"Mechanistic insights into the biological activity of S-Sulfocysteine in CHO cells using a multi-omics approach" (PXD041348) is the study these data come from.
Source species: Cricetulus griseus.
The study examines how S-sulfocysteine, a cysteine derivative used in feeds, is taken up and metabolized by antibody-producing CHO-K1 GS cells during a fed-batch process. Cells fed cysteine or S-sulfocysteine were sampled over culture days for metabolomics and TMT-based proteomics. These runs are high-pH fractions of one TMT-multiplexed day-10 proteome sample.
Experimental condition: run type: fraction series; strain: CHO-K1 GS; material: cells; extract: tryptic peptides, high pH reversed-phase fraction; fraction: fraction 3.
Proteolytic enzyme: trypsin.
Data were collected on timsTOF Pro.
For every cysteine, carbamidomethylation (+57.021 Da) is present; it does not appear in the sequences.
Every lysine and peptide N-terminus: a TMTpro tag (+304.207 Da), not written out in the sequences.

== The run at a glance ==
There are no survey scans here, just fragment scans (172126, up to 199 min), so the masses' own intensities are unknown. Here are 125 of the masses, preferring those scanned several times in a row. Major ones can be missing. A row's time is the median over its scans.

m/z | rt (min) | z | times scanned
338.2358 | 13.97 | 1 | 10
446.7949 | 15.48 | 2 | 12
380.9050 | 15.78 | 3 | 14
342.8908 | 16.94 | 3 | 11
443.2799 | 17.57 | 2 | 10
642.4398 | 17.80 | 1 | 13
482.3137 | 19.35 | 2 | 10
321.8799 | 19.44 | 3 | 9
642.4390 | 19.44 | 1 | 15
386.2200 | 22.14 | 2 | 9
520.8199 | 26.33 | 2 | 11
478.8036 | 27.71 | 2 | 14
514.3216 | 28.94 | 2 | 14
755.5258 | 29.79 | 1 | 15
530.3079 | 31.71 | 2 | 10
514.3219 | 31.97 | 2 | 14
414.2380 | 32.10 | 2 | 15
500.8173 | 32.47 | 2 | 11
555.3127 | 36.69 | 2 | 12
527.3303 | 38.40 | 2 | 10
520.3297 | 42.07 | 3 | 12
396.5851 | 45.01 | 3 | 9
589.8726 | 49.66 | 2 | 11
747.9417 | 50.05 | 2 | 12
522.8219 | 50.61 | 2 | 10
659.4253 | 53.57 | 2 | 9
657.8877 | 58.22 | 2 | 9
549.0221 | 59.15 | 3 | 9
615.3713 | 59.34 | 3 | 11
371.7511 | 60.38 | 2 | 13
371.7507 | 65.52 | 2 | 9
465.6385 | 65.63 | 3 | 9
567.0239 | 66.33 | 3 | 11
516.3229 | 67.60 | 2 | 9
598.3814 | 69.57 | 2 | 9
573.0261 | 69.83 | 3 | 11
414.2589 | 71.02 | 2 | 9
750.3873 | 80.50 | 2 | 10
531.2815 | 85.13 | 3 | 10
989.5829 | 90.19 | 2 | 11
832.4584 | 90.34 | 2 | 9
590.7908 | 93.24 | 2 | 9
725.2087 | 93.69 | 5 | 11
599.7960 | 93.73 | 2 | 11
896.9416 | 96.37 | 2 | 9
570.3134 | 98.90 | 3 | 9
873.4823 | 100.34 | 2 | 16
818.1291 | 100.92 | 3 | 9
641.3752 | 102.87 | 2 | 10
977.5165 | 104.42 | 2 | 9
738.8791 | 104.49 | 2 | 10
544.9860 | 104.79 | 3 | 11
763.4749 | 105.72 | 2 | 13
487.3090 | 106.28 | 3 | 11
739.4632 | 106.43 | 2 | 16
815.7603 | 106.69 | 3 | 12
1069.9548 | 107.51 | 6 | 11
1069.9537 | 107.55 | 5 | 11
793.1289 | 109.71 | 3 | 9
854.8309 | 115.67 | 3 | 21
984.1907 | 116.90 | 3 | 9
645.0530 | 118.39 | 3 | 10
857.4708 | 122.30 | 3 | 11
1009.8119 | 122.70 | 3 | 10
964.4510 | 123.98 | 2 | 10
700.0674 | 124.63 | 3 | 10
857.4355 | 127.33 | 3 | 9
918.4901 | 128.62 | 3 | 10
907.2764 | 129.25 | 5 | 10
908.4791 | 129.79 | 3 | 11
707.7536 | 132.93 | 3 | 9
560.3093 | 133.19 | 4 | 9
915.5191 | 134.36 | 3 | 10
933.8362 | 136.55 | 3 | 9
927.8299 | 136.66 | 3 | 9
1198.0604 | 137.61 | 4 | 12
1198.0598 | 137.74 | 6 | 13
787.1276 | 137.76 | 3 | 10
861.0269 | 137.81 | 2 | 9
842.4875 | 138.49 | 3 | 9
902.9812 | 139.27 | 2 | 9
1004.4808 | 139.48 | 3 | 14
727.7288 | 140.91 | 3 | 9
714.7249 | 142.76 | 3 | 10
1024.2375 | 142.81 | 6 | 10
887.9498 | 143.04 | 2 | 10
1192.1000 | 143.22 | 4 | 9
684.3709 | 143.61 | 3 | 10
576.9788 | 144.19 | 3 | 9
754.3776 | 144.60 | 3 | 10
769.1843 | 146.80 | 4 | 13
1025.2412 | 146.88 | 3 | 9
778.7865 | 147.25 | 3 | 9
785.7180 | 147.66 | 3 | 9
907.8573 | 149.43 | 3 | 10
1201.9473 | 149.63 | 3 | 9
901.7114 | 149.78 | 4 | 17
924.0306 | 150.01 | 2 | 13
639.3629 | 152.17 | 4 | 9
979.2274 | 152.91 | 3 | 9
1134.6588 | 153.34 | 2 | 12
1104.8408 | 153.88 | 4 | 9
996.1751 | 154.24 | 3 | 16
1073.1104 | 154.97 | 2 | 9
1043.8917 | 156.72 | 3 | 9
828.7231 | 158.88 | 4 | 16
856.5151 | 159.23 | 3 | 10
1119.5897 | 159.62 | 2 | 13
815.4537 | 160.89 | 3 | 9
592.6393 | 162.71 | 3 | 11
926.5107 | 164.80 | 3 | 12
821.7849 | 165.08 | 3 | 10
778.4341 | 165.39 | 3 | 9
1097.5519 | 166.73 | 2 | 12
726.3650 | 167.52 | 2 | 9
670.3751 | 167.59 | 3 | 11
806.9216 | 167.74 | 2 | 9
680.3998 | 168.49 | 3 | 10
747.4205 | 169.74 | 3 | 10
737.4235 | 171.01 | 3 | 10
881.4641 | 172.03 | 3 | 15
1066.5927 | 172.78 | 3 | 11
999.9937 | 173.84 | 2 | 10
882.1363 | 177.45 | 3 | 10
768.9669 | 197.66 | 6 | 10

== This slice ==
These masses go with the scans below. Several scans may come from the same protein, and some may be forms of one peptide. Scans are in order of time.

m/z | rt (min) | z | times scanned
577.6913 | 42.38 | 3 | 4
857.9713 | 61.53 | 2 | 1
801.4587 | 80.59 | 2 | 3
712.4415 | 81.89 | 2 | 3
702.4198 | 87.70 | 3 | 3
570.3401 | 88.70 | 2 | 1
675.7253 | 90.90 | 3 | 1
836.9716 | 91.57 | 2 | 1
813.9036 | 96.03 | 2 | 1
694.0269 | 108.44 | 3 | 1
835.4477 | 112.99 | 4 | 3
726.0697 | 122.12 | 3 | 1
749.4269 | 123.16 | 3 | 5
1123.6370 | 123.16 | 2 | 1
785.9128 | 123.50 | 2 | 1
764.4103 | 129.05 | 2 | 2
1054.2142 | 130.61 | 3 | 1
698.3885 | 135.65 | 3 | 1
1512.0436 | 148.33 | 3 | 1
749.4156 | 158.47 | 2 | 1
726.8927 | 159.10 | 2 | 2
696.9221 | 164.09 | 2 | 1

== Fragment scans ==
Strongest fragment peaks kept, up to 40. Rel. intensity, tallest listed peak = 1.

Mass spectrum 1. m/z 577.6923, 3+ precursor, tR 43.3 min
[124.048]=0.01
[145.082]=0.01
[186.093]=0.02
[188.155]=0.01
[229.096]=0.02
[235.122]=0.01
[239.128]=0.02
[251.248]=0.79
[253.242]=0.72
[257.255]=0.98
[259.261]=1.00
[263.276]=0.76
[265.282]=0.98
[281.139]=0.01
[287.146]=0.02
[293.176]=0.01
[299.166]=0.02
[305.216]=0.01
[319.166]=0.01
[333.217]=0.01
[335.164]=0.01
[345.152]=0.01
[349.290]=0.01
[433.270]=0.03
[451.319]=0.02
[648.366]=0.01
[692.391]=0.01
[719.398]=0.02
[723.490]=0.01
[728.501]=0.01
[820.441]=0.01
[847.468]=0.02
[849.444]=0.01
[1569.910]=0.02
ID: QTNAEKK, 70%
Marked peaks: 305.216 is tag ion, 433.270 is b(1), 451.319 is y(1), 648.366 is b(3), 719.398 is b(4)

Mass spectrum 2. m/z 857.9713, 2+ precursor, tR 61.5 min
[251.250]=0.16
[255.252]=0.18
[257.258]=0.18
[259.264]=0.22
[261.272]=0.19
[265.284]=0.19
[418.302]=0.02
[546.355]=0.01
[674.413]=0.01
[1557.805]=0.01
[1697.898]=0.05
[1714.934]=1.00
ID: LQGATCTNNK, 90%
Marked peaks: 418.302 is b(1), 546.355 is b(2), 674.413 is b(4), 1714.934 is parent

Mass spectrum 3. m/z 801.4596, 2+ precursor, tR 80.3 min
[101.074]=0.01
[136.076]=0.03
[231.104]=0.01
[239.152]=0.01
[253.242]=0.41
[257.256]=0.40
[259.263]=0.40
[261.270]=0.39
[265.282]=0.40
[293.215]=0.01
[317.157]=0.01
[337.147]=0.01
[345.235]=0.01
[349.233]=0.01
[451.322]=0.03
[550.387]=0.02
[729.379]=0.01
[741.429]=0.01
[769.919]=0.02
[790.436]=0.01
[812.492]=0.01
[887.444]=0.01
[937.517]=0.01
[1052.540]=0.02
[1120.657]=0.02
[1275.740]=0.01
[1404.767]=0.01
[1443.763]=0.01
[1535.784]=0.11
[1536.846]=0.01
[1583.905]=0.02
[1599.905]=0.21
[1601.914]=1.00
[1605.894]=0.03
ID: GAQTQFDVK, 55%
Marked peaks: 451.322 is y(1), 550.387 is y(2), 790.436 is b(5), 812.492 is y(4), 937.517 is b(6), 1052.540 is b(7), 1601.914 is parent

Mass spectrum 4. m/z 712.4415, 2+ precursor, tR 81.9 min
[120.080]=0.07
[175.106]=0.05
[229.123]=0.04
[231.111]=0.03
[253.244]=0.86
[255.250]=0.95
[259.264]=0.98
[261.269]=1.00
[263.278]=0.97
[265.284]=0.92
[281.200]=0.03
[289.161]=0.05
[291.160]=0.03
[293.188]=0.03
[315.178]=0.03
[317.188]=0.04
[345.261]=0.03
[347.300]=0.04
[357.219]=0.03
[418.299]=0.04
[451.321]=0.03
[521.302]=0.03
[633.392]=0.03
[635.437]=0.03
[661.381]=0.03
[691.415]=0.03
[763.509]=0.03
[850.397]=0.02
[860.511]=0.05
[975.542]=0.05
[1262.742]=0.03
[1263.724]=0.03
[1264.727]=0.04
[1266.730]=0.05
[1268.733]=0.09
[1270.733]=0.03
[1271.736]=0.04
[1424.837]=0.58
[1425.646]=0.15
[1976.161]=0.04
ID: LQDQALK, 90%
Marked peaks: 418.299 is b(1), 451.321 is y(1), 633.392 is a(3), 635.437 is y(3), 661.381 is b(3), 763.509 is y(4), 860.511 is y(5)-H2O

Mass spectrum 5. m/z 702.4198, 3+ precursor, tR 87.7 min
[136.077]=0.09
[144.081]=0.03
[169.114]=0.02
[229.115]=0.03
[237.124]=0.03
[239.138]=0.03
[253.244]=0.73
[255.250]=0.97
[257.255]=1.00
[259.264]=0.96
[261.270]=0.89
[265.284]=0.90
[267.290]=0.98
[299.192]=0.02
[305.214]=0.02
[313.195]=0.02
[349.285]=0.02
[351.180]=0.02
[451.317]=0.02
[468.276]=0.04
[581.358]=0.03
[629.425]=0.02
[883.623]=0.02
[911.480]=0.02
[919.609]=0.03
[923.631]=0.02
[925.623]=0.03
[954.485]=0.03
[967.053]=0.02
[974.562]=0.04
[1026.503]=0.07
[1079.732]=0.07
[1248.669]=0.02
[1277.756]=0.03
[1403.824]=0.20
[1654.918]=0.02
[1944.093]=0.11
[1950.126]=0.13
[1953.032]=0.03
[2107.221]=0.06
ID: YLGGTDDPVKK, 90%
Marked peaks: 136.077 is Imm-Y, 305.214 is tag ion, 451.317 is y(1), 468.276 is b(1), 581.358 is b(2), 883.623 is y(2), 911.480 is b(6), 1026.503 is b(7), 1079.732 is y(4), 1654.918 is b(10)

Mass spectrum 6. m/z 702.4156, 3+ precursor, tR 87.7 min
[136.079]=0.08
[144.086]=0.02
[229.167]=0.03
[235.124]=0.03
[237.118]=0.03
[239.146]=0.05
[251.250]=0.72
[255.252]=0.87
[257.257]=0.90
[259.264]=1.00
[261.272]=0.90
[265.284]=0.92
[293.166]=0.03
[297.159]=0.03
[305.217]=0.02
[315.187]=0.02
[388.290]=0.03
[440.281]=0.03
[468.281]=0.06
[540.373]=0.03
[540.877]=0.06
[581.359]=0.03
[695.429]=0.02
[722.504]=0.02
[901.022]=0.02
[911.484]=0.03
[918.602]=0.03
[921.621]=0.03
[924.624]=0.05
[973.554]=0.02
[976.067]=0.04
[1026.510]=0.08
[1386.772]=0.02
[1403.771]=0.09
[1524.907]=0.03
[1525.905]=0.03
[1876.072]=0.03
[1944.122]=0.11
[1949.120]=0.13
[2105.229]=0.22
The same precursor as scan 5 and at about the same time. Recurring here: scan 5's b(1), b(2), b(6) and b(7).
ID: YLGGTDDPVKK, 90%
Marked peaks: 305.217 is tag ion, 440.281 is a(1), 468.281 is b(1), 540.373 is y(4)²⁺, 581.359 is b(2), 911.484 is b(6), 1026.510 is b(7), 1524.907 is y(9), 1525.905 is y(9) M+1

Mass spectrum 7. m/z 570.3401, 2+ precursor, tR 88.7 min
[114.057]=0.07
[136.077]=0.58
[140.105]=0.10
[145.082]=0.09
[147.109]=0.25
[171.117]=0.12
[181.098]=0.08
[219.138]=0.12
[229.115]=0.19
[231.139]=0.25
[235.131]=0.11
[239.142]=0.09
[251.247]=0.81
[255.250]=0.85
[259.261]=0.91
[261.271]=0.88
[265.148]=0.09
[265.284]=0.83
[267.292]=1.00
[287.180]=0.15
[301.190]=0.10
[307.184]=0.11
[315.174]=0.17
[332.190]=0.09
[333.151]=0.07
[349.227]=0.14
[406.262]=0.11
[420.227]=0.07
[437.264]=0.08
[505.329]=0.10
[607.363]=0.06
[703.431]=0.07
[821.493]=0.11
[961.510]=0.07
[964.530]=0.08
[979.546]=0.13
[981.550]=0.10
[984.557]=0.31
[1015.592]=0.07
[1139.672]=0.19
ID: VLGEYVR, 60%
Marked peaks: 136.077 is Imm-Y, 420.227 is y(3)-NH3, 703.431 is b(4), 1139.672 is parent

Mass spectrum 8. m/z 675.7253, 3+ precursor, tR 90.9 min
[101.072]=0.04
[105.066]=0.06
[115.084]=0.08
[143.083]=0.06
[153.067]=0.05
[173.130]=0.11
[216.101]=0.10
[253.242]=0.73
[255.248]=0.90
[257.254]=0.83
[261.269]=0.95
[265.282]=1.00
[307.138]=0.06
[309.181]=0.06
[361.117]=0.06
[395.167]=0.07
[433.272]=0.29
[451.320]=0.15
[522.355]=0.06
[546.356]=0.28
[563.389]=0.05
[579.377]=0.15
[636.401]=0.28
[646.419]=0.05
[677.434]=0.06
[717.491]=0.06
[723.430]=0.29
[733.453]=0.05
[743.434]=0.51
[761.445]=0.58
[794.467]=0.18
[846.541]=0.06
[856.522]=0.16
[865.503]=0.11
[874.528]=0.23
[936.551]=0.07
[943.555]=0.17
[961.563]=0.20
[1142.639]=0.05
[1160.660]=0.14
ID: QLQSISQAAASGGAK, 99%
Marked peaks: 101.072 is Imm-Q, 143.083 is internal AA, 433.272 is b(1), 451.320 is y(1), 522.355 is y(2), 546.356 is b(2), 579.377 is y(3), 636.401 is y(4), 646.419 is a(3), 723.430 is y(5), 733.453 is a(4), 743.434 is b(4)-H2O, 761.445 is b(4), 794.467 is y(6), 856.522 is b(5)-H2O, 865.503 is y(7), 874.528 is b(5), 943.555 is b(6)-H2O, 961.563 is b(6), 1142.639 is b(8)-H2O, 1160.660 is b(8)

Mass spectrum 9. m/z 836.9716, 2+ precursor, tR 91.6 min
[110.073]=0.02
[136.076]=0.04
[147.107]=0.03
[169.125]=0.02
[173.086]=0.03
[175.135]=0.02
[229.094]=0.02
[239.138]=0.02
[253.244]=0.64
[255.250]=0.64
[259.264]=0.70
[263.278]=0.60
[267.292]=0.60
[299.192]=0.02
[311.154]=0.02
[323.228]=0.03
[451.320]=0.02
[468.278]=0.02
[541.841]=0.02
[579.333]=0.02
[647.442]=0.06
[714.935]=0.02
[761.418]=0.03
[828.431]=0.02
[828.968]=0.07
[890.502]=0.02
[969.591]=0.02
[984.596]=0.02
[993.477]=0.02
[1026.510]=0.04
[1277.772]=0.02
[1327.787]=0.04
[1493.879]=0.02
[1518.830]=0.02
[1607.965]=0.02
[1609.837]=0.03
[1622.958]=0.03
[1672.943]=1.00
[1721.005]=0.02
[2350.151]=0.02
Against scan 5, this peptide measures about 432.31 Da lighter. The peaks in common include scan 5's b(1), b(7) and y(1).
ID: YLGGTDDPVK, 90%
Marked peaks: 136.076 is Imm-Y, 451.320 is y(1), 468.278 is b(1), 647.442 is y(3), 1026.510 is b(7), 1672.943 is parent

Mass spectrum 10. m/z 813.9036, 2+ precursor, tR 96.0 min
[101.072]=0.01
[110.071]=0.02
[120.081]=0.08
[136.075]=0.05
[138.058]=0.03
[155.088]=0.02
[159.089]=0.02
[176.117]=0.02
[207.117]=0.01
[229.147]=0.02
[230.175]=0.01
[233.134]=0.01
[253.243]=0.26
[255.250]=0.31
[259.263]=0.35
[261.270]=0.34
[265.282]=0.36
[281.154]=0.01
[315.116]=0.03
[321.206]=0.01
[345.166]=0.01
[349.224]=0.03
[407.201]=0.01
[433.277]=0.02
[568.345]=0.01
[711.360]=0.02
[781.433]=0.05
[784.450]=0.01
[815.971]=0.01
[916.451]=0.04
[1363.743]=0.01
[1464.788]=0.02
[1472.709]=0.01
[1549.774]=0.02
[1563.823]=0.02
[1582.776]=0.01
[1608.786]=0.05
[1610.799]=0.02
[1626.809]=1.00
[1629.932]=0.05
ID: no confident match

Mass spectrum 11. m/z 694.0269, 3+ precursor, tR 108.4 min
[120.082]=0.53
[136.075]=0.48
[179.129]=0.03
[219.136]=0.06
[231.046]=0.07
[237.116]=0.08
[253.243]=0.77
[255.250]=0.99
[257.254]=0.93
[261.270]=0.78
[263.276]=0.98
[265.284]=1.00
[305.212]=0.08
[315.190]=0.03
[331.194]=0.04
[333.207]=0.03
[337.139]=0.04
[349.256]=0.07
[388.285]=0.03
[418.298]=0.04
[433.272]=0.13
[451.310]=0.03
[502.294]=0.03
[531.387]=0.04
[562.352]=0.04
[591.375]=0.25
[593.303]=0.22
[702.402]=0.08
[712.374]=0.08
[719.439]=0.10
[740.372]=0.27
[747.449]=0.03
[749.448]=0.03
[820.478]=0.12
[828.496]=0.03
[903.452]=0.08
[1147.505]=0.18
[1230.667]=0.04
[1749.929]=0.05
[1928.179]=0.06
ID: QCFYEDITQGT[Dehydrated]K, 85%
Marked peaks: 120.082 is Imm-F, 136.075 is Imm-Y, 305.212 is tag ion, 433.272 is b(1), 591.375 is y(3), 593.303 is b(2), 702.402 is y(4)-NH3, 712.374 is a(3), 719.439 is y(4), 740.372 is b(3), 820.478 is y(5), 1147.505 is b(6)

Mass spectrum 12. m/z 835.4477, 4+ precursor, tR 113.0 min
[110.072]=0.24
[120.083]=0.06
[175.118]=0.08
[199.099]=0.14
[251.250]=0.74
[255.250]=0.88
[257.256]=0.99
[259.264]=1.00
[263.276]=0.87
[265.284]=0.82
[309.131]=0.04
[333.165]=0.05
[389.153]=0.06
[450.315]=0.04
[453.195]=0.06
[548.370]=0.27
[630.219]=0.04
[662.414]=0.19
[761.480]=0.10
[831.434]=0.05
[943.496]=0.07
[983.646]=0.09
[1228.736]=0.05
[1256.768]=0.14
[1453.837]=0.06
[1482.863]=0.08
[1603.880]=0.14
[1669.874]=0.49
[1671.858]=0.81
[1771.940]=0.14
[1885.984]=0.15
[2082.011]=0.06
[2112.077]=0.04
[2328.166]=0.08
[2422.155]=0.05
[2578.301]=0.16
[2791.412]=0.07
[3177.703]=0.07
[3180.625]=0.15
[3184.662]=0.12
ID: KFVLCPECENPETDLHVNPK, 99%
Marked peaks: 110.072 is Imm-H, 120.083 is Imm-F, 548.370 is y(2), 662.414 is y(3), 761.480 is y(4), 943.496 is b(10)²⁺, 983.646 is b(3), 1256.768 is b(5), 1482.863 is b(7), 1771.940 is b(9), 1885.984 is b(10), 2112.077 is b(12), 2328.166 is b(14), 2578.301 is b(16), 2791.412 is b(18)

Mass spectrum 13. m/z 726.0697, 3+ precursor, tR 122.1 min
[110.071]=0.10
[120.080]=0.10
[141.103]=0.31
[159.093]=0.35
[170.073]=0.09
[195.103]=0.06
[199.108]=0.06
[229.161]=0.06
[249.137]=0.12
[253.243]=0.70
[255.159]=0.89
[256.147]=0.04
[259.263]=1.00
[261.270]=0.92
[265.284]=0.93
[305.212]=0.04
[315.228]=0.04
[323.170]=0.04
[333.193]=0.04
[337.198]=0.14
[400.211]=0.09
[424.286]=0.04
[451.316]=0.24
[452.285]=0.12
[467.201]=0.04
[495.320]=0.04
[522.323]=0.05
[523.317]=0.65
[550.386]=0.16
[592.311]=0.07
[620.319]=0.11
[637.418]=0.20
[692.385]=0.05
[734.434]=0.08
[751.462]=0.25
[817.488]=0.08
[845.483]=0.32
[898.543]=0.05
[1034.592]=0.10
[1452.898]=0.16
ID: FAPPQPAEPWNSVK, 99%
Marked peaks: 120.080 is Imm-F, 159.093 is Imm-W, 305.212 is tag ion, 323.170 is internal PPQ, 424.286 is a(1), 451.316 is y(1), 452.285 is b(1), 495.320 is a(2), 523.317 is b(2), 550.386 is y(2), 637.418 is y(3), 734.434 is y(4)-NH3, 751.462 is y(4), 817.488 is a(5), 845.483 is b(5), 1034.592 is y(6)

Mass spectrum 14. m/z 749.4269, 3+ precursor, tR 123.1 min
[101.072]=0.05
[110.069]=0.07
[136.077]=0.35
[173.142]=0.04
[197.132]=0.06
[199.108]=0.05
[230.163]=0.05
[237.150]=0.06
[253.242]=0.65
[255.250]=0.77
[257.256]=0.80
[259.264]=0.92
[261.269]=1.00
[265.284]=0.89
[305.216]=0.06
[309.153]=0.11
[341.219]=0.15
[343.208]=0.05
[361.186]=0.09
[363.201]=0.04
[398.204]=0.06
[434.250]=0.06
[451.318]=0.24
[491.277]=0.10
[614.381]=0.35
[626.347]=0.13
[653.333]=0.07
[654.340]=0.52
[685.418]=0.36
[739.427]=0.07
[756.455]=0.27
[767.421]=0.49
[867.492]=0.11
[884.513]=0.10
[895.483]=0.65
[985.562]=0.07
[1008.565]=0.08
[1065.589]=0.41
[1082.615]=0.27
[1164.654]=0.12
ID: EGYLQIGVPTQAAYK, 99%
Marked peaks: 101.072 is Imm-Q, 136.077 is Imm-Y, 199.108 is internal PT, 305.216 is tag ion, 398.204 is internal PTQA, 451.318 is y(1), 491.277 is b(2), 614.381 is y(2), 626.347 is a(3), 654.340 is b(3), 685.418 is y(3), 739.427 is y(4)-NH3, 756.455 is y(4), 767.421 is b(4), 867.492 is y(5)-NH3, 884.513 is y(5), 895.483 is b(5), 985.562 is y(6), 1008.565 is b(6), 1065.589 is b(7), 1082.615 is y(7), 1164.654 is b(8)

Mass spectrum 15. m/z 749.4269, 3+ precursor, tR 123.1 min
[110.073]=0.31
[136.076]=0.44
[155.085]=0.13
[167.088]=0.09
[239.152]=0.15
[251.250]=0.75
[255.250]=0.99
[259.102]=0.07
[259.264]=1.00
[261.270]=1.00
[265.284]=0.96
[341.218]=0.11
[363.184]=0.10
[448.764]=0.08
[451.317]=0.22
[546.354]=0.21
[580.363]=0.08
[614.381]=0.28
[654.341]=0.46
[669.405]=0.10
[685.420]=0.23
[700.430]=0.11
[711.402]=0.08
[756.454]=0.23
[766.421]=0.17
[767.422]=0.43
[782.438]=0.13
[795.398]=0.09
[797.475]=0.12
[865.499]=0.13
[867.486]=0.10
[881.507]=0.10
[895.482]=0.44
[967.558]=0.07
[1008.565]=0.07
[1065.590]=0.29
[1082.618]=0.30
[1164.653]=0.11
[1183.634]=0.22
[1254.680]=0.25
The same precursor as scan 14 and at about the same time. The peaks in common include that scan's b(6), b(7), b(8), y(1), y(2), y(3), y(4) and y(7).
ID: EGYLQIGVPTQAAYK, 99%
Marked peaks: 136.076 is Imm-Y, 451.317 is y(1), 614.381 is y(2), 654.341 is b(3), 685.420 is y(3), 756.454 is y(4), 767.422 is b(4), 867.486 is y(5)-NH3, 895.482 is b(5), 967.558 is y(6)-H2O, 1008.565 is b(6), 1065.590 is b(7), 1082.618 is y(7), 1164.653 is b(8)
Probable second peptide in the scan: GLGHQVATDALVAMEK, charge 3, m/z 750.09; its peaks: 580.363 is y(2), 711.402 is y(3), 782.438 is y(4), 881.507 is y(5), 1183.634 is b(9), 1254.680 is b(10)

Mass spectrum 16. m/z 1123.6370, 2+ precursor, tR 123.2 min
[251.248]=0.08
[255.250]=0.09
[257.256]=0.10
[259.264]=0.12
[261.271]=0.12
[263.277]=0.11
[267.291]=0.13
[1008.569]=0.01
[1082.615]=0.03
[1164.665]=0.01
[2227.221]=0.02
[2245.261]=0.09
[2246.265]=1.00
The same neutral mass as scan 14, at another charge and at about the same time. Recurring here: that scan's b(6), b(8) and y(7).
ID: EGYLQIGVPTQAAYK, 60%
Marked peaks: 1008.569 is b(6), 1082.615 is y(7), 1164.665 is b(8), 2246.265 is parent

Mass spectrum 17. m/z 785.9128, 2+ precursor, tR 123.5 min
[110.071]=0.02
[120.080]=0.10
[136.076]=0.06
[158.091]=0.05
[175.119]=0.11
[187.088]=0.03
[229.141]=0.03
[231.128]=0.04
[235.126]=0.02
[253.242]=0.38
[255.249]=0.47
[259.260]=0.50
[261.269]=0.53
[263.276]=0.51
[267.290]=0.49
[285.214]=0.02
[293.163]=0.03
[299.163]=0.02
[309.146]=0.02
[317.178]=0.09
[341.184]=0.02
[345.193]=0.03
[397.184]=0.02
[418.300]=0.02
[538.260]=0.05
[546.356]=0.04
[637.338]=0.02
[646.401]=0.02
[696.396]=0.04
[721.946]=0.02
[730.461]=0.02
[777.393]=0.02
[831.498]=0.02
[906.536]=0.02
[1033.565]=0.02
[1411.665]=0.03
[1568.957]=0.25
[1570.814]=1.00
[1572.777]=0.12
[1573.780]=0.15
ID: IQWVSDFSER, 75%
Marked peaks: 120.080 is Imm-F, 158.091 is y(1)-NH3, 175.119 is y(1), 418.300 is b(1), 538.260 is y(4), 546.356 is b(2), 777.393 is parent-NH3²⁺, 831.498 is b(4), 1033.565 is b(6), 1570.814 is parent

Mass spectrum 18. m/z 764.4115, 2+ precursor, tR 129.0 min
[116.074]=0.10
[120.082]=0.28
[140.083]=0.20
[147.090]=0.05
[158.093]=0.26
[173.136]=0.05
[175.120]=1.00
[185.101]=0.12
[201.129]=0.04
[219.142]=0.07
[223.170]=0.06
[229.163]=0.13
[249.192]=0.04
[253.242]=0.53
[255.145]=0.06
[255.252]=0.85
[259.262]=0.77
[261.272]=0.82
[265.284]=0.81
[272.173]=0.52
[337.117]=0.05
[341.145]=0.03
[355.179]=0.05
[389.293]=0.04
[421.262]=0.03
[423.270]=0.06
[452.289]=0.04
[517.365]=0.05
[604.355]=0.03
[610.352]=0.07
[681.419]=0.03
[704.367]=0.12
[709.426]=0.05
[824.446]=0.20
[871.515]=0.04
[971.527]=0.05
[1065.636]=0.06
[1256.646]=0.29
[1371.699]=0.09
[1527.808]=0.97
ID: FGTVDFLGDPR, 99%
Marked peaks: 120.082 is Imm-F, 158.093 is y(1)-NH3, 175.120 is y(1), 255.145 is y(2)-NH3, 272.173 is y(2), 452.289 is b(1), 610.352 is b(3), 704.367 is y(6), 709.426 is b(4), 824.446 is b(5), 971.527 is b(6), 1256.646 is b(9)

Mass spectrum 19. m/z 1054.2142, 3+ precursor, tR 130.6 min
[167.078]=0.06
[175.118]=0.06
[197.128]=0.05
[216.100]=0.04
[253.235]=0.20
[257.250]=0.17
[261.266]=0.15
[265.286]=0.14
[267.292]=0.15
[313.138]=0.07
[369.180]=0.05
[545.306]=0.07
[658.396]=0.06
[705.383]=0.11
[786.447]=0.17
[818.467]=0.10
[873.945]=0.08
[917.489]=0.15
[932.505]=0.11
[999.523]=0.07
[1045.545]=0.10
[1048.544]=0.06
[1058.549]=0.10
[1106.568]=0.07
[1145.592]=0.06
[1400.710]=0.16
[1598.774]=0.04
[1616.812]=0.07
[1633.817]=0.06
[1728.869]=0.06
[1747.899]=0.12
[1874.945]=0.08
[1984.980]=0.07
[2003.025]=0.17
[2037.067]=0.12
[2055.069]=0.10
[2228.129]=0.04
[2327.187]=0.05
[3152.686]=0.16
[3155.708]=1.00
ID: SAGGQLNSSGPSASQLQQLQMQLQLER, 99%
Marked peaks: 175.118 is y(1), 545.306 is y(4), 658.396 is y(5), 705.383 is b(5), 786.447 is y(6), 818.467 is b(6), 917.489 is y(7), 932.505 is b(7), 999.523 is y(17)²⁺, 1045.545 is y(8), 1048.544 is parent-NH3³⁺, 1106.568 is b(9), 1145.592 is b(10)-H2O, 1400.710 is b(13)-H2O, 1616.812 is b(15)-NH3, 1633.817 is b(15), 1728.869 is b(16)-H2O, 1874.945 is b(17), 1984.980 is b(18)-H2O, 2003.025 is b(18), 2037.067 is y(18)-H2O, 2055.069 is y(18)

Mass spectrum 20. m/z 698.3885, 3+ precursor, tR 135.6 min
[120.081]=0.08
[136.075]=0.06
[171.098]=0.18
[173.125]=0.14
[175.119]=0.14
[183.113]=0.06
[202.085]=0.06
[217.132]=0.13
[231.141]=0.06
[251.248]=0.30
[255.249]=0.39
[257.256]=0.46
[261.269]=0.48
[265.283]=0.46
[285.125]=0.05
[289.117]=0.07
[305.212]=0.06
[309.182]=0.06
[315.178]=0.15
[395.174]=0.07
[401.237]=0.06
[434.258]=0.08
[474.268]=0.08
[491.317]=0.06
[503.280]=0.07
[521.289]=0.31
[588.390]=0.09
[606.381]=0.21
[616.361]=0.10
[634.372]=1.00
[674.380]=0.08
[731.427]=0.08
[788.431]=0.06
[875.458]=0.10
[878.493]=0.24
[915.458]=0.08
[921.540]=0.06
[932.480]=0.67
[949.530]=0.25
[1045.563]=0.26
ID: ESIPFAVIGSNTVVEAR, 99%
Marked peaks: 120.081 is Imm-F, 175.119 is y(1), 305.212 is tag ion, 434.258 is b(1), 474.268 is y(4), 503.280 is b(2)-H2O, 521.289 is b(2), 606.381 is a(3), 616.361 is b(3)-H2O, 634.372 is b(3), 674.380 is y(6), 731.427 is b(4), 788.431 is y(7), 875.458 is y(8), 878.493 is b(5), 915.458 is y(9)-NH3, 921.540 is a(6), 932.480 is y(9), 949.530 is b(6), 1045.563 is y(10)

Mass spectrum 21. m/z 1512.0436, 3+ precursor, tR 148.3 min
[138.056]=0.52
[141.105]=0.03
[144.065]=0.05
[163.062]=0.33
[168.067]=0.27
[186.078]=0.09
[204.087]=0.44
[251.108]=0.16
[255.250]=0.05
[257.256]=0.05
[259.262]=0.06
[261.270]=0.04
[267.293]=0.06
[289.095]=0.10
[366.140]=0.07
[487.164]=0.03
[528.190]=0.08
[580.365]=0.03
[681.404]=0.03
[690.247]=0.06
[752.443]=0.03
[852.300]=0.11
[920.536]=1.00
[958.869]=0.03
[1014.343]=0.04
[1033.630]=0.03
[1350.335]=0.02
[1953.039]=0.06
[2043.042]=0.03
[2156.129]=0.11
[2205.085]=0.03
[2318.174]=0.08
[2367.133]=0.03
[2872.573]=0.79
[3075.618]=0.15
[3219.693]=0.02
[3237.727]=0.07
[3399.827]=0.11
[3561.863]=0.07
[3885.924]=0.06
ID: QAYSILN[Glycan:HexNAc2Hex9]VSENLIPAATEK, 90%
Marked peaks: 138.056 is HexNAc fragment, 144.065 is HexNAc fragment, 168.067 is HexNAc-2H2O, 186.078 is HexNAc-H2O, 204.087 is HexNAc, 366.140 is HexHexNAc, 528.190 is Hex2HexNAc, 580.365 is y(2), 681.404 is y(3), 752.443 is y(4), 920.536 is y(6), 1033.630 is y(7), 2872.573 is Y1, 3075.618 is Y2, 3237.727 is Y3, 3399.827 is Y4, 3561.863 is Y5

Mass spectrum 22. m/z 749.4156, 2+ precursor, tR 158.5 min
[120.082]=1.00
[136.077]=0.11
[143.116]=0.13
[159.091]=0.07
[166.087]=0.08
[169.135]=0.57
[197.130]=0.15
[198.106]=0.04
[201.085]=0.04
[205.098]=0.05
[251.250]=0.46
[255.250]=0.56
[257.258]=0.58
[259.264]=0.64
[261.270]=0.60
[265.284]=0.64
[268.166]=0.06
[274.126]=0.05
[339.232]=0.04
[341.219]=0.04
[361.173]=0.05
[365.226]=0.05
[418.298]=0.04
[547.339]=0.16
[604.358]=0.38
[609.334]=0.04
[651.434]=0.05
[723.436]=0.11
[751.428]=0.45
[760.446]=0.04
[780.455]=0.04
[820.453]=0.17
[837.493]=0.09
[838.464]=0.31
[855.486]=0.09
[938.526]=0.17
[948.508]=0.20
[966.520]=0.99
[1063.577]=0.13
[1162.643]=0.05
ID: LEGFSQPVAVF, 99%
Marked peaks: 120.082 is Imm-F, 166.087 is y(1), 169.135 is internal PV-CO, 197.130 is internal PV, 205.098 is internal GF, 268.166 is internal PVA, 418.298 is b(1), 547.339 is b(2), 604.358 is b(3), 723.436 is a(4), 751.428 is b(4), 820.453 is b(5)-H2O, 838.464 is b(5), 938.526 is a(6), 948.508 is b(6)-H2O, 966.520 is b(6), 1063.577 is b(7), 1162.643 is b(8)

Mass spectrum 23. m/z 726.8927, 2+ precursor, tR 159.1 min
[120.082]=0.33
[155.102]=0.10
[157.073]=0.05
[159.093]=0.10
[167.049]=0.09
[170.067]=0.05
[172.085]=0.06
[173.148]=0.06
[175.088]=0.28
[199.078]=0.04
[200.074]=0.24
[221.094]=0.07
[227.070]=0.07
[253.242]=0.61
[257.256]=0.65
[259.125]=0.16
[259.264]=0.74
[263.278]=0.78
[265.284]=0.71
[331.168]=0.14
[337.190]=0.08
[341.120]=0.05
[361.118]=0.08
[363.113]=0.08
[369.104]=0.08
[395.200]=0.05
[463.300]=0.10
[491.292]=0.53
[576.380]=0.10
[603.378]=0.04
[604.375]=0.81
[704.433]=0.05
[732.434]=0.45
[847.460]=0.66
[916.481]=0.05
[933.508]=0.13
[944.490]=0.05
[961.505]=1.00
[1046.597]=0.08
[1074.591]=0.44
ID: WIQDNIVNF, 98%
Marked peaks: 120.082 is Imm-F, 159.093 is Imm-W, 463.300 is a(1), 491.292 is b(1), 576.380 is a(2), 604.375 is b(2), 704.433 is a(3), 732.434 is b(3), 847.460 is b(4), 933.508 is a(5), 961.505 is b(5), 1046.597 is a(6), 1074.591 is b(6)

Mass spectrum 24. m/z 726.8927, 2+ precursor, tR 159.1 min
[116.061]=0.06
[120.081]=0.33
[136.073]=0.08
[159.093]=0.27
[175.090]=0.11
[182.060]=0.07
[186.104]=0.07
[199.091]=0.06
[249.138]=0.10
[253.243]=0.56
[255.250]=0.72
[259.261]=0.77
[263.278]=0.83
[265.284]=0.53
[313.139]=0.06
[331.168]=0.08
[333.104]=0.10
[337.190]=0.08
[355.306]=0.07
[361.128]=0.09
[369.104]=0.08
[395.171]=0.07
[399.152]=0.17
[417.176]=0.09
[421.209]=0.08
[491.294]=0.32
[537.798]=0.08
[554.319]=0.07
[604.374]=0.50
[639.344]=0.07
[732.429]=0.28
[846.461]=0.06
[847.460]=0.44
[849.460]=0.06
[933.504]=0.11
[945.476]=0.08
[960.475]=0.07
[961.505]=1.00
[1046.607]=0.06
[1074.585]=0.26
Same precursor as scan 23 and at about the same time. Shared peaks include scan 23's b(1), b(2), b(3), b(4), b(5) and b(6).
ID: WIQDNIVNF, 98%
Marked peaks: 120.081 is Imm-F, 159.093 is Imm-W, 491.294 is b(1), 604.374 is b(2), 732.429 is b(3), 847.460 is b(4), 933.504 is a(5), 945.476 is y(8)-NH3, 961.505 is b(5), 1074.585 is b(6)

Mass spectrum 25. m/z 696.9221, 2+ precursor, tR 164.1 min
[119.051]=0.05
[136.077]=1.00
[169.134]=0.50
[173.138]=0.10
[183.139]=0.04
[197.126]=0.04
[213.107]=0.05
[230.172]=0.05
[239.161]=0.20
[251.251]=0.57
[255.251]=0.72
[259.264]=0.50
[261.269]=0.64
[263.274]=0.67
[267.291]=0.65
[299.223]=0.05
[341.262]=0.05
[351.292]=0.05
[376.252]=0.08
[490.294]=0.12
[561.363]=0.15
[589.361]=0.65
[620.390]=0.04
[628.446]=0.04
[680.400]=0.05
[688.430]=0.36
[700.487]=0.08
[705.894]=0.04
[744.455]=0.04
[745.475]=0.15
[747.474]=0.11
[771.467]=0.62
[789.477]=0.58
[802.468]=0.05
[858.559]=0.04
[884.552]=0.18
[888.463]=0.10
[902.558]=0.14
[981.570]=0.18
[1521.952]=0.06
ID: ANVVTLPVYL, 99%
Marked peaks: 136.077 is Imm-Y, 376.252 is b(1), 490.294 is b(2), 561.363 is a(3), 589.361 is b(3), 688.430 is b(4), 771.467 is b(5)-H2O, 789.477 is b(5), 884.552 is b(6)-H2O, 902.558 is b(6)

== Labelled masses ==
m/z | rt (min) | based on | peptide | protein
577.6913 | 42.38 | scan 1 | QTNAEKK (uncertain) | Dync1h1, if the peptide is right
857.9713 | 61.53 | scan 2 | LQGATCTNNK | Dync1h1
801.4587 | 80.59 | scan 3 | GAQTQFDVK (uncertain) | Eif5, if the peptide is right
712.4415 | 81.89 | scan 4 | LQDQALK | Septin4
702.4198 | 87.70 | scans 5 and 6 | YLGGTDDPVKK | Liver carboxylesterase 1-like protein (A0A061ID92)
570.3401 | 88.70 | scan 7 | VLGEYVR (uncertain) | Liver carboxylesterase 1-like protein (A0A061ID92), if the peptide is right
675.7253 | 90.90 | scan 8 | QLQSISQAAASGGAK | Dync1h1
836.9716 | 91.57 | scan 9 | YLGGTDDPVK | Liver carboxylesterase 1-like protein (A0A061ID92)
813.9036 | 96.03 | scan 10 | not assigned | -
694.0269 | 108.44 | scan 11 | QCFYEDITQGT[Dehydrated]K | Tmed7
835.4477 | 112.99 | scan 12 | KFVLCPECENPETDLHVNPK | Eif5
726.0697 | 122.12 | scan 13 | FAPPQPAEPWNSVK | Liver carboxylesterase 1-like protein (A0A061ID92)
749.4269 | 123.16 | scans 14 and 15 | EGYLQIGVPTQAAYK | Liver carboxylesterase 1-like protein (A0A061ID92)
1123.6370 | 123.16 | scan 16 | EGYLQIGVPTQAAYK (uncertain) | Liver carboxylesterase 1-like protein (A0A061ID92), if the peptide is right
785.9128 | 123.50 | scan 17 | IQWVSDFSER (uncertain) | Dync1h1, if the peptide is right
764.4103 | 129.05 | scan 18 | FGTVDFLGDPR | Liver carboxylesterase 1-like protein (A0A061ID92)
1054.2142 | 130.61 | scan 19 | SAGGQLNSSGPSASQLQQLQMQLQLER | Kcmf1
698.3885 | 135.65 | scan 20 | ESIPFAVIGSNTVVEAR | Septin4
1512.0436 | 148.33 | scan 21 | QAYSILN[Glycan:HexNAc2Hex9]VSENLIPAATEK | Liver carboxylesterase 1-like protein (A0A061ID92)
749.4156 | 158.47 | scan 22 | LEGFSQPVAVF | Liver carboxylesterase 1-like protein (A0A061ID92)
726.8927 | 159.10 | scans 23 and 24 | WIQDNIVNF | Liver carboxylesterase 1-like protein (A0A061ID92)
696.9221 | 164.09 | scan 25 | ANVVTLPVYL | Dync1h1

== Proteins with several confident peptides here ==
- Scans 2, 8 and 25: 3 peptides of Cytoplasmic dynein 1 heavy chain 1 (Dync1h1, A0A8C2QIZ6). These scans cover residues 4492-4506, 4569-4578 and 4606-4615 of its 4650 residues. Scans 1 and 17 may belong here too.
- Scans 4 and 20: 2 peptides of Septin-4 isoform X1 (Septin4, A0A9J7H2G3). These scans cover residues 805-828 of its 903 residues.
- Scans 5, 6, 9, 13, 14, 15, 18, 21, 22, 23 and 24: 8 peptides of Liver carboxylesterase 1-like protein (H671_3g9582, A0A061ID92). These scans cover residues 380-390, 405-418, 540-548, 642-652, 722-751 and 862-876 of its 905 residues. Scans 7 and 16 may belong here too.